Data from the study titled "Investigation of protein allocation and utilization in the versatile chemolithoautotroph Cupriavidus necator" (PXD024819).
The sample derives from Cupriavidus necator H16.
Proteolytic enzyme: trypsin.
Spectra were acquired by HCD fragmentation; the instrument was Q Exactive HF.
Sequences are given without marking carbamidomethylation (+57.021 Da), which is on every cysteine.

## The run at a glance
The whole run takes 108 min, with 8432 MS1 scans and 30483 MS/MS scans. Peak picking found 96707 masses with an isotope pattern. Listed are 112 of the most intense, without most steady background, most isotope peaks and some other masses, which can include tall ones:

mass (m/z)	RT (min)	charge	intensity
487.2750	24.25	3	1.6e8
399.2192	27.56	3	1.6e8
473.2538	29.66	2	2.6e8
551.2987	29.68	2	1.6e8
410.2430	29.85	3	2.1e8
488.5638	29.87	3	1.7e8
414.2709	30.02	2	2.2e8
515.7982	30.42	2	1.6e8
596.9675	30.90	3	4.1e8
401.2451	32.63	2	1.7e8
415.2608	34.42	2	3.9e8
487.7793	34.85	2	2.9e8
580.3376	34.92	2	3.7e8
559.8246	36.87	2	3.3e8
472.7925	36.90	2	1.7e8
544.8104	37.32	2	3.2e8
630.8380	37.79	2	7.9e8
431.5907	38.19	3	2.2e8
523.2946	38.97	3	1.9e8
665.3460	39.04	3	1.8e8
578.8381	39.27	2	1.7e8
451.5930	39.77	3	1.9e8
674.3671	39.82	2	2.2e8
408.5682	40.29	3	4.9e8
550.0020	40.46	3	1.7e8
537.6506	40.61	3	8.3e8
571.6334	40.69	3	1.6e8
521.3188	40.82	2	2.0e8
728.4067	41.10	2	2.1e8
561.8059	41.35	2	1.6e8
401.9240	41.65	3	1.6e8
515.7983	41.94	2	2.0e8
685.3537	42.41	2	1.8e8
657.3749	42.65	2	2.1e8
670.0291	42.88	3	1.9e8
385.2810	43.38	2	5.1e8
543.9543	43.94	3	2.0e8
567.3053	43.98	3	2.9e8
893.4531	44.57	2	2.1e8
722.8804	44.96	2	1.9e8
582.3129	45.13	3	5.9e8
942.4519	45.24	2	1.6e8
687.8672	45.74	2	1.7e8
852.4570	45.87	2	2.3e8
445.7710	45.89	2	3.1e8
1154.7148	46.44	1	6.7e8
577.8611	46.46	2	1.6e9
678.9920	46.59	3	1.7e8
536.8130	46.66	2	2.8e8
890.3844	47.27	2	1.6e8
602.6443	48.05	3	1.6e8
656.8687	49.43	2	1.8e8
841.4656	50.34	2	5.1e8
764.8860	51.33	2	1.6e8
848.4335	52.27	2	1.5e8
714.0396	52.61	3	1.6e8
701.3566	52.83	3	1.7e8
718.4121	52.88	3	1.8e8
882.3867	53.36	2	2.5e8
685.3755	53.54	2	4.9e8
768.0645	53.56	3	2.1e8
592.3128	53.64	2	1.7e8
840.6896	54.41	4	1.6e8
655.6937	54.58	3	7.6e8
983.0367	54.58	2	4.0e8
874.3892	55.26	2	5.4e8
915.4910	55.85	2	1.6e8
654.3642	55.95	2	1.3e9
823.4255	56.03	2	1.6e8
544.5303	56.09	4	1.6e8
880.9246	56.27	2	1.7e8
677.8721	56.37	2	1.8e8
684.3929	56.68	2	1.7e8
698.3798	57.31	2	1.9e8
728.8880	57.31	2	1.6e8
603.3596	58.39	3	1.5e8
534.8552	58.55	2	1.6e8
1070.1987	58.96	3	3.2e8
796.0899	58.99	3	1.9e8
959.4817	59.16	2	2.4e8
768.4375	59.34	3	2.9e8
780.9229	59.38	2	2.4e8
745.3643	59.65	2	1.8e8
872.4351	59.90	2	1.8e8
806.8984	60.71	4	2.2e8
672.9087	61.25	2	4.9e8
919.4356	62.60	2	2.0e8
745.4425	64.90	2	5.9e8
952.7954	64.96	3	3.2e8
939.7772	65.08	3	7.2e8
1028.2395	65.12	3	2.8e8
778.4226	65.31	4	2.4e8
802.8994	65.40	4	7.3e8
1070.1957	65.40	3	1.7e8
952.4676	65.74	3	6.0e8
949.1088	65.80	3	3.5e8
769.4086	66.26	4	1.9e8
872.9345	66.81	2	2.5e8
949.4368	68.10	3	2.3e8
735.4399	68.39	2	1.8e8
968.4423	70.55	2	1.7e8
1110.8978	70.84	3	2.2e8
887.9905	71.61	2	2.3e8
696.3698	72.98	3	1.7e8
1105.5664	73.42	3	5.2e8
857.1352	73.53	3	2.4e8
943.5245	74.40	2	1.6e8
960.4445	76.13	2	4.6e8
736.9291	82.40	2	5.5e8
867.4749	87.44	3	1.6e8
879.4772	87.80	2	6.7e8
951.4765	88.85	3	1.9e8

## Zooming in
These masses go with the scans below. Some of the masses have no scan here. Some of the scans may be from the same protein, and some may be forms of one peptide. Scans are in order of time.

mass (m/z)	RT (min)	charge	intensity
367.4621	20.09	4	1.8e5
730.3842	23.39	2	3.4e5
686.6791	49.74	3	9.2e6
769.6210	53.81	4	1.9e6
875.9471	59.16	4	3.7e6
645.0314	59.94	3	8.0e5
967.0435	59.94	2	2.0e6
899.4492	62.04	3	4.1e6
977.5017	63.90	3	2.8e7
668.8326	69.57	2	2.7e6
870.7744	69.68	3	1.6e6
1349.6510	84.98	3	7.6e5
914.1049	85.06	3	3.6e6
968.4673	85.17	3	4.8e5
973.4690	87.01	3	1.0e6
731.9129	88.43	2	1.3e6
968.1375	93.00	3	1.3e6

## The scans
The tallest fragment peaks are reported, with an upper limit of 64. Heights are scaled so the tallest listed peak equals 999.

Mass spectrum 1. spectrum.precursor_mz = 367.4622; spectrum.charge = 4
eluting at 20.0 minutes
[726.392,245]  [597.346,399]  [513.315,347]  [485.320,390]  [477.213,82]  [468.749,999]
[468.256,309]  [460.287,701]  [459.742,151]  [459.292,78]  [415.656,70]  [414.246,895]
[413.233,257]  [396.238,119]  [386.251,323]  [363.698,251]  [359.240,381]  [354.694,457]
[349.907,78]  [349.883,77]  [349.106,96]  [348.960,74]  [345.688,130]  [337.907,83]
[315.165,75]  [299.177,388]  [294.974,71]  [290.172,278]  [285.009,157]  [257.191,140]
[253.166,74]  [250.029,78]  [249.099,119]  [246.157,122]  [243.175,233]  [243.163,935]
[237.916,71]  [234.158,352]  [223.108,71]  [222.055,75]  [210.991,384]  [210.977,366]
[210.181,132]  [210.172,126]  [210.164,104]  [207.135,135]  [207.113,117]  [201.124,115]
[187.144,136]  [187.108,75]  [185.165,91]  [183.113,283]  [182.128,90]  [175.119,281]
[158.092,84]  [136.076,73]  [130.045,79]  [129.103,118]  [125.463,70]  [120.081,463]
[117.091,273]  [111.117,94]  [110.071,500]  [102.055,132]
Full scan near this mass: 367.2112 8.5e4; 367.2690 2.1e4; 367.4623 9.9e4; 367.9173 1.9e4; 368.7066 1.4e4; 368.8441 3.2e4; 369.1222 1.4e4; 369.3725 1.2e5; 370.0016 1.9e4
Best match: LRGSVQVEHTLAR at M+1
Probability correct: 99%
Source protein: Isocitrate lyase (iclB, Q0K9J7)
Peak annotations:
ion	m/z
y1	175.119
y2	246.157
y3	359.240
y4	460.287
y5	597.346
y5++	299.177
y6	726.392
y6++	363.698
y7++	413.233
b4	414.246
b5	513.315
y1-NH3	158.092
y5-H2O++	290.172
y6-H2O++	354.694
y8-H2O++	468.256
y8-NH3++	468.749
b2-NH3	253.166
b4-H2O	396.238
a4	386.251
a5	485.320
int(SV)	187.108
int(SVQ)	315.165
imm E	102.055
imm H	110.071

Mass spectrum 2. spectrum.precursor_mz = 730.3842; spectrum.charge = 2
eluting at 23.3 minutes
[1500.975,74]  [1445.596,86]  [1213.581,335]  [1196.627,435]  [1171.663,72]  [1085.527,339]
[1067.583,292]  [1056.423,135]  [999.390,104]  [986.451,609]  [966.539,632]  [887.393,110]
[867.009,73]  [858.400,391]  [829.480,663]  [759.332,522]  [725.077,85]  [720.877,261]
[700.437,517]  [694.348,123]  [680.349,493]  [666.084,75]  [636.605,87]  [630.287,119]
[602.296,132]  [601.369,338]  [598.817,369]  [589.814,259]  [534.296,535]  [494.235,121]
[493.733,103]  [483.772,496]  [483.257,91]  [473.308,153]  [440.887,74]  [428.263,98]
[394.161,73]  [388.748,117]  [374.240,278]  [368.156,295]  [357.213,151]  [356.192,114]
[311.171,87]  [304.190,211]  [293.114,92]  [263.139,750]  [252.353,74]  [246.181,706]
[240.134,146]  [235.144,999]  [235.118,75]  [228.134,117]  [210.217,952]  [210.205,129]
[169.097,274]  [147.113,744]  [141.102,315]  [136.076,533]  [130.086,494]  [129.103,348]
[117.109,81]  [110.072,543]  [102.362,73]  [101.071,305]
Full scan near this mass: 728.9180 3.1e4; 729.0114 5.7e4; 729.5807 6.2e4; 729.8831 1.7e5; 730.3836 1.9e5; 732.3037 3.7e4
Best match: VYETHEVQVQVK at M+1
Probability correct: 99%
Source protein: DRBM domain-containing protein (H16_A1154, Q0KCH6)
Peak annotations:
ion	m/z
y1	147.113
y2	246.181
y3	374.240
y4	473.308
y5	601.369
y6	700.437
y7	829.480
y8	966.539
y8++	483.772
y9	1067.583
y9++	534.296
y10	1196.627
y10++	598.817
y11++	680.349
b2	263.139
b5	630.287
b6	759.332
b7	858.400
b8	986.451
b8++	493.733
b9	1085.527
b10	1213.581
y1-H2O	129.103
y1-NH3	130.086
y3-NH3	357.213
y10-H2O++	589.814
a2	235.144
a5	602.296
p-H2O++	720.877
int(VQ)	228.134
int(YE)	293.114
int(QVQ)	356.192
int(ETH)	368.156
int(YET)	394.161
int(HEVQ)	494.235
imm Q	101.071
imm H	110.072
imm Y	136.076

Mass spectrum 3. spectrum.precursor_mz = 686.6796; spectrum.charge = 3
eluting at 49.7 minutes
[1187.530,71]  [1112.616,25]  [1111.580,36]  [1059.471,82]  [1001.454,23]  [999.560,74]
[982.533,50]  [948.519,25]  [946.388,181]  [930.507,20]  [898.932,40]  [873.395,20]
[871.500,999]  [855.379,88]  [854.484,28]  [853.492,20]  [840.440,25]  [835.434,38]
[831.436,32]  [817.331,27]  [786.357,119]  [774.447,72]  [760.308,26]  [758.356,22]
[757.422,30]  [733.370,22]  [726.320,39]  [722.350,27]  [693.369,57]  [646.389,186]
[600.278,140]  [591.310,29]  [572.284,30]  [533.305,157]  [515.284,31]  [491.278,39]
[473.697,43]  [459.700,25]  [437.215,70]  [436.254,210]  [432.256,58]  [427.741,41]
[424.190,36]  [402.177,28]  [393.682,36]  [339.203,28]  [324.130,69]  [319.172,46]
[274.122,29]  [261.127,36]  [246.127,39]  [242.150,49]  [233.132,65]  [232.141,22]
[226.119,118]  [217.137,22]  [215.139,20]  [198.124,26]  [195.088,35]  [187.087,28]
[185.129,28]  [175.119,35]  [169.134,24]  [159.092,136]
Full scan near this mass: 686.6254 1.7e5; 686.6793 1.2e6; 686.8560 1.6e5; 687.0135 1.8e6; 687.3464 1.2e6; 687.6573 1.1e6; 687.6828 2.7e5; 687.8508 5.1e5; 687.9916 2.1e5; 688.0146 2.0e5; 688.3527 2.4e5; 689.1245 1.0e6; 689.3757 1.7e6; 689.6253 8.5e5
Best match: GHELYWCLQPQLTLSGR
Probability correct: 99%
Source protein: Glutathione synthetase (gshB, Q0KEU7)
Peak annotations:
ion	m/z
y1	175.119
y2	232.141
y3	319.172
y4	432.256
y5	533.305
y6	646.389
y7	774.447
y8	871.500
y8++	436.254
y9	999.560
b2	195.088
b3	324.130
b4	437.215
b5	600.278
b6	786.357
b6++	393.682
b7	946.388
b7++	473.697
b8	1059.471
b9	1187.530
y7-NH3	757.422
y8-H2O	853.492
y8-NH3++	427.741
y9-NH3	982.533
y9-H2O++	491.278
a5	572.284
int(QP-CO)	198.124
int(LT)	215.139
int(QP)	226.119
int(LQ)	242.150
int(CL-CO)	246.127
int(CL)	274.122
int(LQP)	339.203
int(CLQ)	402.177
imm W	159.092

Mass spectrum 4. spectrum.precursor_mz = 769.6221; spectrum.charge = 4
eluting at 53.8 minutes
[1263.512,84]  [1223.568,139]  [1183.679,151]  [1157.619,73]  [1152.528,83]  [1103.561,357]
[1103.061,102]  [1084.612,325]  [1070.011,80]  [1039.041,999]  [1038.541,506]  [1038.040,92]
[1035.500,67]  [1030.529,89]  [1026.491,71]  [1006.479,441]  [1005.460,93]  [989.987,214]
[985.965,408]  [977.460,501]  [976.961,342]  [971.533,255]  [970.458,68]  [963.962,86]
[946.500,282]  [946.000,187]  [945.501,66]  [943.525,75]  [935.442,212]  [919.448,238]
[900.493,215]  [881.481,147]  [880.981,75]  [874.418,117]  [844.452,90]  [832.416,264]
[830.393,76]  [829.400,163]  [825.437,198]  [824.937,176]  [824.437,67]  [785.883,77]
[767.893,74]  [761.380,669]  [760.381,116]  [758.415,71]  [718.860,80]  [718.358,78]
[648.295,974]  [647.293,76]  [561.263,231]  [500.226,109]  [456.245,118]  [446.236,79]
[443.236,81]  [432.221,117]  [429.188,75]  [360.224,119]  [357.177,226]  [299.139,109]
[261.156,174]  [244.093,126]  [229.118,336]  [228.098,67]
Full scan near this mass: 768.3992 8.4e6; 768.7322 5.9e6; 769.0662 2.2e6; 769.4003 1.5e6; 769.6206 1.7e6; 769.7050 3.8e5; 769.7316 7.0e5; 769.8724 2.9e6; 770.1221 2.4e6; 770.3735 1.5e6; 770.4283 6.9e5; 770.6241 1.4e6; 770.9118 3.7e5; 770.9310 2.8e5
Best match: GYAHAFINMFAPHLSPDTVSSALSEQER
Probability correct: 99%
Source protein: CysB family HTH-type transcriptional regulator (cysB, Q0K9I8)
Peak annotations:
ion	m/z
y3	432.221
y4	561.263
y5	648.295
y6	761.380
y7	832.416
y8	919.448
y9	1006.479
b4	429.188
b5	500.226
b6	647.293
b7	760.381
b8	874.418
b9	1005.460
b10	1152.528
b11	1223.568
b14++	785.883
b15++	829.400
b17++	935.442
b18++	985.965
b19++	1035.500
b18-H2O++	976.961
b18-NH3++	977.460
b19-H2O++	1026.491
b20-H2O++	1070.011

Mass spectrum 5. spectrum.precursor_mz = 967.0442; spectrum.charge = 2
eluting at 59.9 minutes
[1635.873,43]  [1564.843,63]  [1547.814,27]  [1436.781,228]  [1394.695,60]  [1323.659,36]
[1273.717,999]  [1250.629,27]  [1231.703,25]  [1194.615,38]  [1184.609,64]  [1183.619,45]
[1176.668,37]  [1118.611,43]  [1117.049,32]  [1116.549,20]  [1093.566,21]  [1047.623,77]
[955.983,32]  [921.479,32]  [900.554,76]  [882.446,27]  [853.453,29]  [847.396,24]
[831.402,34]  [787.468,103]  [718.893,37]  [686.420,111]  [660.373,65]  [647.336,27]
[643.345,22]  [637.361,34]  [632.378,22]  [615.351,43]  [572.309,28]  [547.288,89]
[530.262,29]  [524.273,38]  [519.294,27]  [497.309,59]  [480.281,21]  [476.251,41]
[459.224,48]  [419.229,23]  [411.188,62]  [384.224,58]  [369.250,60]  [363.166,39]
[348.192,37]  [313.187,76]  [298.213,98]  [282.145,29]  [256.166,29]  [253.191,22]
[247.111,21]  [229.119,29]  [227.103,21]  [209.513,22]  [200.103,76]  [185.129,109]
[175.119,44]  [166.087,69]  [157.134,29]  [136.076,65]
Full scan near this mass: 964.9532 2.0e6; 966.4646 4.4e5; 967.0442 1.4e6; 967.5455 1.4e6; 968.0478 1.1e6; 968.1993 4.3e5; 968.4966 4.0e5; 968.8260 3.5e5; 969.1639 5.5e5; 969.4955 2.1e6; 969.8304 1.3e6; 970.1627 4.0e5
Best match: LAIAQYPEFITPTLVTR
Probability correct: 99%
Source protein: Glutathione synthetase (gshB, Q0KEU7)
Peak annotations:
ion	m/z
y1	175.119
y6	686.420
y7	787.468
y8	900.554
y9	1047.623
y10	1176.668
y11	1273.717
y11++	637.361
y12	1436.781
y12++	718.893
y13	1564.843
y14	1635.873
b2	185.129
b3	298.213
b4	369.250
b5	497.309
b6	660.373
y13-NH3	1547.814
b5-NH3	480.281
b6-NH3	643.345
a2	157.134
a6	632.378
int(AQ)	200.103
int(PE)	227.103
int(AIA)	256.166
int(IAQ)	313.187
int(AQY)	363.166
int(AIAQ)	384.224
int(IAQY)	476.251
imm Y	136.076

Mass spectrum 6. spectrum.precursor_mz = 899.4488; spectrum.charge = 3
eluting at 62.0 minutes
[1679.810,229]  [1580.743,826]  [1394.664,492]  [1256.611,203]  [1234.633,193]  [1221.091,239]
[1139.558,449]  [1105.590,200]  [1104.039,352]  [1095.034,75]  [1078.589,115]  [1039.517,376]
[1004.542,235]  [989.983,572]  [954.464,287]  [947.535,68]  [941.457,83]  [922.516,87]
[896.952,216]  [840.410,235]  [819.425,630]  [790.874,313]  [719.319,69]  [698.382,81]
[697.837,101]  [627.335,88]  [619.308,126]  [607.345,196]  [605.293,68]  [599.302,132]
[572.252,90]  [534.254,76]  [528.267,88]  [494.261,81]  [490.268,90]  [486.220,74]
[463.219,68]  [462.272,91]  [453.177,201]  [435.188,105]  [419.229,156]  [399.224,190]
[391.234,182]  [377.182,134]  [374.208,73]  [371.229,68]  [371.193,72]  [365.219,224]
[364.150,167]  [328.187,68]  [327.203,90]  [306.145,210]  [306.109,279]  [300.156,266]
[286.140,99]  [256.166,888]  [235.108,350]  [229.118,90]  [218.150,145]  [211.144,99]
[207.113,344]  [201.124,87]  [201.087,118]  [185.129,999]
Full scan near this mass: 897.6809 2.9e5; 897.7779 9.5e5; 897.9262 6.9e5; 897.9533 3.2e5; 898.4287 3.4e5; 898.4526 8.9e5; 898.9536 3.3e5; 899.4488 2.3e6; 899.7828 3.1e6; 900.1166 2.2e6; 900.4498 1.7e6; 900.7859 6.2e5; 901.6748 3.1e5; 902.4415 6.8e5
Best match: ALAYAEVADLVWCETGKPDLEFAK
Probability correct: 99%
Source protein: Isocitrate lyase (iclB, Q0K9J7)
Peak annotations:
ion	m/z
y2	218.150
y3	365.219
y4	494.261
y5	607.345
y7	819.425
y9	1004.542
y10	1105.590
y11	1234.633
y12	1394.664
y12++	697.837
y13	1580.743
y13++	790.874
y14	1679.810
y14++	840.410
y15++	896.952
y16++	954.464
y17++	989.983
y18++	1039.517
y19++	1104.039
y20++	1139.558
y21++	1221.091
y22++	1256.611
b2	185.129
b3	256.166
b4	419.229
b5	490.268
b6	619.308
y2-NH3	201.124
y19-H2O++	1095.034
a4	391.234
a5	462.272
int(AE)	201.087
int(AY-CO)	207.113
int(EV)	229.118
int(AY)	235.108
int(VAD)	286.140
int(AEV)	300.156
int(AYA)	306.145
int(DLV)	328.187
int(YAE)	364.150
int(AEVA)	371.193
int(VADL)	399.224
int(AYAE)	435.188
int(YAEV)	463.219

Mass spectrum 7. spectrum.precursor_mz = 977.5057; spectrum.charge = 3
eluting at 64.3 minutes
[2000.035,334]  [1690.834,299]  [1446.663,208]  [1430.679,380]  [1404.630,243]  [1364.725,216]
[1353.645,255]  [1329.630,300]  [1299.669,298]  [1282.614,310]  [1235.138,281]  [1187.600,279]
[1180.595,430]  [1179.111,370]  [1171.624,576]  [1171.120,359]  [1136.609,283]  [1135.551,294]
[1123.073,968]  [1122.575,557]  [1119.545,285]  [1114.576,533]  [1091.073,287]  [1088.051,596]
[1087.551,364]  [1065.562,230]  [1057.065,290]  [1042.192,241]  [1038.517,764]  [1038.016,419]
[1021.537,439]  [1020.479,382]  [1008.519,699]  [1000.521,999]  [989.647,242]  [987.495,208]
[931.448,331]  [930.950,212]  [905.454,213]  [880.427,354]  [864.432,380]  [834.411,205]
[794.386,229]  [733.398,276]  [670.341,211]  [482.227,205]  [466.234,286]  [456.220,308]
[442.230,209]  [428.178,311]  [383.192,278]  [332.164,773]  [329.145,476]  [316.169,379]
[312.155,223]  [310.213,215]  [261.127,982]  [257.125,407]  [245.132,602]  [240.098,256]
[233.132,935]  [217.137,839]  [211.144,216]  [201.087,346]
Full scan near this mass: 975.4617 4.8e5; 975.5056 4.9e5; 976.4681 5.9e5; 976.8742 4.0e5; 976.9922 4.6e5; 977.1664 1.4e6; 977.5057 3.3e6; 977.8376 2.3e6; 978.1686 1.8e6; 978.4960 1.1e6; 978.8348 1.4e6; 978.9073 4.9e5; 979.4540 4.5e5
Best match: no peptide assigned

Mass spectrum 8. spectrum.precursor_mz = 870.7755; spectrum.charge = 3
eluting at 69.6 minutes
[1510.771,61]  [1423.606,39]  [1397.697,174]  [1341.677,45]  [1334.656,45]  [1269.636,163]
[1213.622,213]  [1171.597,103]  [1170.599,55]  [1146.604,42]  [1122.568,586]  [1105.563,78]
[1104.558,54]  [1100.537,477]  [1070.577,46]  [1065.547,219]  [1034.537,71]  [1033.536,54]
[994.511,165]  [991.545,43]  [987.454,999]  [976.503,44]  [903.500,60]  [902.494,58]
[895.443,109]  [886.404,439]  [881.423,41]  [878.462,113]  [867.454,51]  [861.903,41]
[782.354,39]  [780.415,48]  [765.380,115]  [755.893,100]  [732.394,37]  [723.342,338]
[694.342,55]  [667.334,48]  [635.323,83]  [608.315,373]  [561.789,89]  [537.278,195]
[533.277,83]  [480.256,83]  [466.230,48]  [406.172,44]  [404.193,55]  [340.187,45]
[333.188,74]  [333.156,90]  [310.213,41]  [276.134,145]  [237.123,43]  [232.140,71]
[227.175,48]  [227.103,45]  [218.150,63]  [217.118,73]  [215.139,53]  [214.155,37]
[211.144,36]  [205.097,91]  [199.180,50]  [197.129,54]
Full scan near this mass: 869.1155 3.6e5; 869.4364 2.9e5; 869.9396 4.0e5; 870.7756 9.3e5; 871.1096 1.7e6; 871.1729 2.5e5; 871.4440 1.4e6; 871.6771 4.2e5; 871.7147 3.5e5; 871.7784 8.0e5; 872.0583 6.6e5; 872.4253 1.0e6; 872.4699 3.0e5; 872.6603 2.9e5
Best match: LPEPTLEDVAGFQLITYDAGFTGR
Probability correct: 95%
Lower-ranked matches: PLEPTLEDVAGFQLITYDAGFTGR [5%]
Two adjacent residues could be the other way round.
Source protein: CysB family HTH-type transcriptional regulator (cysB, Q0K9I8)
Peak annotations (first sequence):
ion	m/z
y2	232.140
y3	333.188
y4	480.256
y5	537.278
y6	608.315
y7	723.342
y8	886.404
y9	987.454
y10	1100.537
y11	1213.622
y12	1341.677
b2	211.144
b3	340.187
b7	780.415
b8	895.443
b9	994.511
b10	1065.547
b11	1122.568
b12	1269.636
b13	1397.697
b14	1510.771
b9-H2O	976.503
b11-H2O	1104.558
int(TL-H2O)	197.129
int(LI-CO)	199.180
int(GF)	205.097
int(TL)	215.139
int(PE)	227.103
int(LI)	227.175
int(FQ)	276.134
int(GFQ)	333.156
int(AGFQ)	404.193
int(PEPTLE)	667.334

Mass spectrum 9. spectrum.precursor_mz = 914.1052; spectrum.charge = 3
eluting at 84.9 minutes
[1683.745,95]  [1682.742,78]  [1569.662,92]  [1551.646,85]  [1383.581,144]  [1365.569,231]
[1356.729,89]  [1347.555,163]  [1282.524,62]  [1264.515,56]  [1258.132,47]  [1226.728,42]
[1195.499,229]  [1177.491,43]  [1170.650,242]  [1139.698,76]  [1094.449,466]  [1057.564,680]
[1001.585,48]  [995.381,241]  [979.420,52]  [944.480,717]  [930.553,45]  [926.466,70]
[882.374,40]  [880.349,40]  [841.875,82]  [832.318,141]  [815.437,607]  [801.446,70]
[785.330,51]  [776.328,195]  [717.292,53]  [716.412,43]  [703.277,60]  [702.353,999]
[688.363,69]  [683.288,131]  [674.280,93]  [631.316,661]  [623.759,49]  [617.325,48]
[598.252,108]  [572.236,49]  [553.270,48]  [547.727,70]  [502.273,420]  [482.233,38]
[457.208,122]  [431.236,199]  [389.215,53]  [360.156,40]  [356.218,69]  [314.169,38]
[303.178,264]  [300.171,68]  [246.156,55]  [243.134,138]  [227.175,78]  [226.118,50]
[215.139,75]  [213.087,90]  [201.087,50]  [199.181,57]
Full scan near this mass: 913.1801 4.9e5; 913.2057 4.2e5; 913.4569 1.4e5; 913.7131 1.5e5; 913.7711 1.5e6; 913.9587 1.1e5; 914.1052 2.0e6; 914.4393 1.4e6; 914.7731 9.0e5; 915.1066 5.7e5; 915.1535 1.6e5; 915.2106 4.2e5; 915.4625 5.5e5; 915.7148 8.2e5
Best match: DPPFDMEYVTSTWLLELAEAQGAR at M+1
Probability correct: 90%
Lower-ranked matches: PDPFDMEYVTSTWLLELAEAQGAR at M+1 [10%]
Two adjacent residues could be the other way round.
Source protein: Glutathione synthetase (gshB, Q0KEU7)
Peak annotations (first sequence):
ion	m/z
y2	246.156
y3	303.178
y4	431.236
y5	502.273
y6	631.316
y7	702.353
y8	815.437
y9	944.480
y10	1057.564
y11	1170.650
y12	1356.729
b2	213.087
b4	457.208
b5	572.236
b6	703.277
b7	832.318
b8	995.381
b9	1094.449
b10	1195.499
b11	1282.524
b12	1383.581
b13	1569.662
b14	1682.742
y9-H2O	926.466
b10-H2O	1177.491
b11-H2O	1264.515
b12-H2O	1365.569
b13-H2O	1551.646
int(LL-CO)	199.181
int(AE)	201.087
int(LE-CO)	215.139
int(LL)	227.175
int(LE)	243.134
int(WL)	300.171
int(ELA)	314.169
int(LLE)	356.218
int(PFD)	360.156
int(PPFDME)	717.292
b14 M+1	1683.745

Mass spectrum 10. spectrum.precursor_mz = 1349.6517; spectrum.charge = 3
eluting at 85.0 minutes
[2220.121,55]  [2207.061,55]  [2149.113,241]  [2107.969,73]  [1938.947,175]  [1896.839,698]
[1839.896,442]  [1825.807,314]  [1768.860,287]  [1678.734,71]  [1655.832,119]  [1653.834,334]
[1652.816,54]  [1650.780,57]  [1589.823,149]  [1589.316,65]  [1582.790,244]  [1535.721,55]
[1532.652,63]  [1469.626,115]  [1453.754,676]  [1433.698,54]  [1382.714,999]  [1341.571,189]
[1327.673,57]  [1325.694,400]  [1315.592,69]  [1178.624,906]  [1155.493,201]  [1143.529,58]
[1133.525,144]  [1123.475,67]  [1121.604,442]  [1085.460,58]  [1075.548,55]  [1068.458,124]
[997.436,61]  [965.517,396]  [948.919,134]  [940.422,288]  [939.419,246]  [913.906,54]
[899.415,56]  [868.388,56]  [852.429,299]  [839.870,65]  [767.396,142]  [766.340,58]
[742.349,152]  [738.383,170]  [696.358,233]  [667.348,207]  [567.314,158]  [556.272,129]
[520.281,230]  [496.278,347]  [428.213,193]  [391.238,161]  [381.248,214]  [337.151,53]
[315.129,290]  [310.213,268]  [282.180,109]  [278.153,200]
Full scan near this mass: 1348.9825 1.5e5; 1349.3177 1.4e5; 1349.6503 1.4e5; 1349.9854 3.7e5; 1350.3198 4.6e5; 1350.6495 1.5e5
Best match: ADQIQWSEGKGDTDFFAPIVADAEAGFGGVLNAFELMK at M+2
Probability correct: 99%
Source protein: Isocitrate lyase (iclB, Q0K9J7)
Peak annotations:
ion	m/z
y2	278.153
y3	391.238
y4	520.281
y5	667.348
y6	738.383
y7	852.429
y8	965.517
y10	1121.604
y11	1178.624
y12	1325.694
y13	1382.714
y14	1453.754
y15	1582.790
y16	1653.834
y17	1768.860
y18	1839.896
y19	1938.947
y21	2149.113
y22	2220.121
b3	315.129
b4	428.213
b5	556.272
b6	742.349
b12	1315.592
b14++	766.340
b15	1678.734
b15++	839.870
b16	1825.807
b17	1896.839
b17++	948.919
b8-H2O	940.422
int(API)	282.180
int(PIV)	310.213
int(APIV)	381.248
int(PIVAD)	496.278
int(PIVADA)	567.314

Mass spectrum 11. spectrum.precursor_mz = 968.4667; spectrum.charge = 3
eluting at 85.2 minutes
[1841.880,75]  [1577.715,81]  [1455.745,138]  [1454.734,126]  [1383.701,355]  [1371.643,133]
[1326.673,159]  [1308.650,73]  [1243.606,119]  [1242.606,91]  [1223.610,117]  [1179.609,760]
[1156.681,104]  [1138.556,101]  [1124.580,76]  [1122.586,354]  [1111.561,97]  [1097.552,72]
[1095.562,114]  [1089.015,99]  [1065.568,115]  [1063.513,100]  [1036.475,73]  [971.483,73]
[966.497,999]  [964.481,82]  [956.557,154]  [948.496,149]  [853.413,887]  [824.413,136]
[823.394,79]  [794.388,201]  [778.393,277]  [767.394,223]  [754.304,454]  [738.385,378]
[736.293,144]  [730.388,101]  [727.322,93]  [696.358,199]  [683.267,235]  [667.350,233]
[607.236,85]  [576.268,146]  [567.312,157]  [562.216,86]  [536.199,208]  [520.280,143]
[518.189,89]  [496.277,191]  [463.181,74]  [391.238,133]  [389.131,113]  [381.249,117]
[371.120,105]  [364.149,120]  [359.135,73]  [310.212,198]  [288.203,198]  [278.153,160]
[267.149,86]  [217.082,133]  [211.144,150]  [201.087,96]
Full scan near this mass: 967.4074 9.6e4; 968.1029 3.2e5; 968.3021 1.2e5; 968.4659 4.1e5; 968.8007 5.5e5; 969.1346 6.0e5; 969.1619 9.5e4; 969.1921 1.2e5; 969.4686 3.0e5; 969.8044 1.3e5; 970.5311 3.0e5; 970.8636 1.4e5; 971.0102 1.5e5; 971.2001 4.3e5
Best match: GDTDFFAPIVADAEAGFGGVLN[Deamidated]AFELMK
Probability correct: 99%
Source protein: Isocitrate lyase (iclB, Q0K9J7)
Peak annotations:
ion	m/z
y2	278.153
y3	391.238
y4	520.280
y5	667.350
y6	738.385
y7	853.413
y8	966.497
y9	1065.568
y10	1122.586
y11	1179.609
y12	1326.673
y13	1383.701
y14	1454.734
b4	389.131
b5	536.199
b6	683.267
b7	754.304
b10	1063.513
b16	1577.715
b4-H2O	371.120
b5-H2O	518.189
b7-H2O	736.293
int(AE)	201.087
int(PI)	211.144
int(DT)	217.082
int(PIV)	310.212
int(TDF)	364.149
int(APIV)	381.249
int(N[Deamidated]AFE)	463.181
int(PIVAD)	496.277
int(PIVADA)	567.312
y14 M+1	1455.745

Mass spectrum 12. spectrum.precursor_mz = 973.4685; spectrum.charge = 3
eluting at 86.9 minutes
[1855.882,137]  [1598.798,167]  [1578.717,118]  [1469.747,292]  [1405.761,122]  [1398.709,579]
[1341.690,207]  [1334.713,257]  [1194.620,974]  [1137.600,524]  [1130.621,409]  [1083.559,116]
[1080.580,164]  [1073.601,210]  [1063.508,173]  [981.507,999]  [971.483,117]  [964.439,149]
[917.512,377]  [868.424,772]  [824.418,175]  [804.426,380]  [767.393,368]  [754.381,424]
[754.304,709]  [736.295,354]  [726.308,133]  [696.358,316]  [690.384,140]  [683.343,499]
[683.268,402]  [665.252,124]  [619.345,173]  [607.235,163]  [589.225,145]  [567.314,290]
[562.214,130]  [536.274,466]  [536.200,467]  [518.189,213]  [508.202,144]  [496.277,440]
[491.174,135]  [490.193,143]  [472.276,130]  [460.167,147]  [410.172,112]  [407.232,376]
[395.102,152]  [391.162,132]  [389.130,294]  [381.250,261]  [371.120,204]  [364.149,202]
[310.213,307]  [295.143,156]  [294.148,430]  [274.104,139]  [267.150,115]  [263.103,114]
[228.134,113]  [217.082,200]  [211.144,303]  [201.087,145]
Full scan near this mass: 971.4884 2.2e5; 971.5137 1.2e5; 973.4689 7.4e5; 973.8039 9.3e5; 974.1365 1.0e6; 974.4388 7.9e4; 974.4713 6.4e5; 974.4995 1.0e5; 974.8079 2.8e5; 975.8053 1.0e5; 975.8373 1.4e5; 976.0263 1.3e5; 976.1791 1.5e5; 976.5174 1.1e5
Relative to scan 11, this peptide measures about 15.01 Da heavier. Recurring here: that scan's b4, b5, b6, b7 and b10. Moved by the same mass: that scan's y7 to 868.424, y8 to 981.507, y9 to 1080.580, y10 to 1137.600, y11 to 1194.620.
Best match: GDTDFFAPIVADAEAGFGGVLNAFELM[Oxidation]K
Probability correct: 99%
Source protein: Isocitrate lyase (iclB, Q0K9J7)
Peak annotations:
ion	m/z
y2	294.148
y3	407.232
y4	536.274
y5	683.343
y6	754.381
y7	868.424
y8	981.507
y9	1080.580
y10	1137.600
y11	1194.620
y12	1341.690
y13	1398.709
y14	1469.747
y15	1598.798
y18	1855.882
b3	274.104
b4	389.130
b5	536.200
b6	683.268
b7	754.304
b9	964.439
b10	1063.508
y4-CH4SO	472.276
y5-CH4SO	619.345
y6-CH4SO	690.384
y7-CH4SO	804.426
y8-CH4SO	917.512
y10-CH4SO	1073.601
y11-CH4SO	1130.621
y13-CH4SO	1334.713
b4-H2O	371.120
b5-H2O	518.189
b6-H2O	665.252
b7-H2O	736.295
a5	508.202
a7	726.308
int(AE)	201.087
int(PI)	211.144
int(DT)	217.082
int(LN)	228.134
int(DF)	263.103
int(FF-CO)	267.150
int(FF)	295.143
int(PIV)	310.213
int(TDF)	364.149
int(APIV)	381.250
int(DFF)	410.172
int(PIVAD)	496.277
int(PIVADA)	567.314

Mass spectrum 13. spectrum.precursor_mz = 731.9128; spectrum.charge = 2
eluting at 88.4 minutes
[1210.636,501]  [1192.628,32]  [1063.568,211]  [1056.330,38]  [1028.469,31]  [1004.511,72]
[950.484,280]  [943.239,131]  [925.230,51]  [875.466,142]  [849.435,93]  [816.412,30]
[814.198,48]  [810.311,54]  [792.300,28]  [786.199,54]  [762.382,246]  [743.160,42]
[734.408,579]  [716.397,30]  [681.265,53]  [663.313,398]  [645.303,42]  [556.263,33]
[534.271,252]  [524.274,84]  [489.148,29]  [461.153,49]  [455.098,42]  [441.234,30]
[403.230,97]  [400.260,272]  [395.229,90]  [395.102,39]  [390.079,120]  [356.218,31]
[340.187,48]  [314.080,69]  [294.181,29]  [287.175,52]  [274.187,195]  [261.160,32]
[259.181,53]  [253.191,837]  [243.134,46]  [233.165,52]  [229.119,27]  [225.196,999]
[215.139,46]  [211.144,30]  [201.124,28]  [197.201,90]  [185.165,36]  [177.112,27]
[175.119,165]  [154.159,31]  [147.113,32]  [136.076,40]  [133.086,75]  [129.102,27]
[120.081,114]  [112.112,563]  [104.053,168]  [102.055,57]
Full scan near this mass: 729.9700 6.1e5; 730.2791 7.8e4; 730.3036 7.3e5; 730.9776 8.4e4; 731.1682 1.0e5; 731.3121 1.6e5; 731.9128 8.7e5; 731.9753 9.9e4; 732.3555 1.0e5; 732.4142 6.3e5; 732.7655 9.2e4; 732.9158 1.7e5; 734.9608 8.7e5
Best match: [Delta:H(2)C(2)]-ILFITDPLETFK
Probability correct: 80%
Source protein: Glutathione synthetase (gshB, Q0KEU7), if the peptide is right
Peak annotations:
ion	m/z
y1	147.113
y2	294.181
y3	395.229
y4	524.274
y6	734.408
y7	849.435
y8	950.484
y9	1063.568
y10	1210.636
b2	253.191
b3	400.260
y1-H2O	129.102
y6-H2O	716.397
y10-H2O	1192.628
a1	112.112
a2	225.196
int(PL)	211.144
int(IT)	215.139
int(LF-CO)	233.165
int(LE)	243.134
int(LF)	261.160
int(PLE)	340.187
int(PLET)	441.234
imm E	102.055
imm F	120.081

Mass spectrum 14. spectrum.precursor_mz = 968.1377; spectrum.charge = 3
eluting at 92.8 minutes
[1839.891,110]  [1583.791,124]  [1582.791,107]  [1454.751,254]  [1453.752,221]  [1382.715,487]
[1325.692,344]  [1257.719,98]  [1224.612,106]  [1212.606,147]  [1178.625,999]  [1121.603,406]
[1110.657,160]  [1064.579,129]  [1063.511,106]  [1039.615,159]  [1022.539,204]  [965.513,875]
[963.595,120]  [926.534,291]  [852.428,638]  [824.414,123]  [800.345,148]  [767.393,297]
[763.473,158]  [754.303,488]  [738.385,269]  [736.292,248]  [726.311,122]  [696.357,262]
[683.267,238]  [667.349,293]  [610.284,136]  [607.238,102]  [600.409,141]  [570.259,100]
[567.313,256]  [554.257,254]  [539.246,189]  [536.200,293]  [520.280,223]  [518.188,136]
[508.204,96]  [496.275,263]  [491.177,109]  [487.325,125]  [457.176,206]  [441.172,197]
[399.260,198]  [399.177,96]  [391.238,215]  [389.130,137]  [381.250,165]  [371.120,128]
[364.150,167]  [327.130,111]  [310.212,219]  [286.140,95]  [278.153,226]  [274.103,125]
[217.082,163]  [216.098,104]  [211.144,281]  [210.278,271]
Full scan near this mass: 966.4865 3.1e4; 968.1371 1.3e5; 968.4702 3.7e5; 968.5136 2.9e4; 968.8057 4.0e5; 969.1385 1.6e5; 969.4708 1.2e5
Against scan 11, the neutral mass is about 0.99 Da lighter. Recurring here: scan 11's b6, b7, b10, y2, y3, y4, y5 and y6. Shifted by that mass: scan 11's y7 to 852.428, y8 to 965.513, y9 to 1064.579, y10 to 1121.603, y11 to 1178.625.
Best match: GDTDFFAPIVADAEAGFGGVLNAFELMK
Probability correct: 99%
Source protein: Isocitrate lyase (iclB, Q0K9J7)
Peak annotations:
ion	m/z
y2	278.153
y3	391.238
y4	520.280
y5	667.349
y6	738.385
y7	852.428
y8	965.513
y9	1064.579
y10	1121.603
y11	1178.625
y12	1325.692
y13	1382.715
y14	1453.752
y15	1582.791
y18	1839.891
b3	274.103
b4	389.130
b5	536.200
b6	683.267
b7	754.303
b10	1063.511
b4-H2O	371.120
b5-H2O	518.188
b7-H2O	736.292
a5	508.204
a7	726.311
int(PI)	211.144
int(DT)	217.082
int(VAD)	286.140
int(PIV)	310.212
int(TDF)	364.150
int(APIV)	381.250
int(PIVAD)	496.275
int(PIVADA)	567.313
y14 M+1	1454.751
y15 M+1	1583.791

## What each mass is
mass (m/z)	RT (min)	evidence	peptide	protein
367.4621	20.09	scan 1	LRGSVQVEHTLAR at M+1	iclB
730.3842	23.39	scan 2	VYETHEVQVQVK at M+1	DRBM domain-containing protein (Q0KCH6)
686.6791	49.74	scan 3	GHELYWCLQPQLTLSGR	gshB
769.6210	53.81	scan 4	GYAHAFINMFAPHLSPDTVSSALSEQER	cysB
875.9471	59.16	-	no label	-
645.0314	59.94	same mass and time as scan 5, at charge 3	LAIAQYPEFITPTLVTR	gshB
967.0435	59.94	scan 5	LAIAQYPEFITPTLVTR	gshB
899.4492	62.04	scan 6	ALAYAEVADLVWCETGKPDLEFAK	iclB
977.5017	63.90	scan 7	no label	-
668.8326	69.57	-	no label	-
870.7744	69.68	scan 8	LPEPTLEDVAGFQLITYDAGFTGR	cysB
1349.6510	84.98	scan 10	ADQIQWSEGKGDTDFFAPIVADAEAGFGGVLNAFELMK at M+2	iclB
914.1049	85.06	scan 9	DPPFDMEYVTSTWLLELAEAQGAR at M+1	gshB
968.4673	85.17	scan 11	GDTDFFAPIVADAEAGFGGVLN[Deamidated]AFELMK	iclB
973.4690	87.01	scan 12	GDTDFFAPIVADAEAGFGGVLNAFELM[Oxidation]K	iclB
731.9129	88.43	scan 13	[Delta:H(2)C(2)]-ILFITDPLETFK (uncertain)	gshB, if the peptide is right
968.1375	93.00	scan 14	GDTDFFAPIVADAEAGFGGVLNAFELMK	iclB

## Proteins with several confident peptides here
- Scans 1, 6, 10, 11, 12 and 14: 4 peptides of Isocitrate lyase (iclB, Q0K9J7). These scans cover residues 35-47, 128-165 and 268-291 of its 431 residues.
- Scans 3, 5 and 9: 3 peptides of Glutathione synthetase (gshB, Q0KEU7). These scans cover residues 31-47, 87-110 and 125-141 of its 317 residues. Scan 13 may belong here too.
- Scans 4 and 8: 2 peptides of CysB family HTH-type transcriptional regulator (cysB, Q0K9I8). These scans cover residues 181-204 and 282-309 of its 314 residues.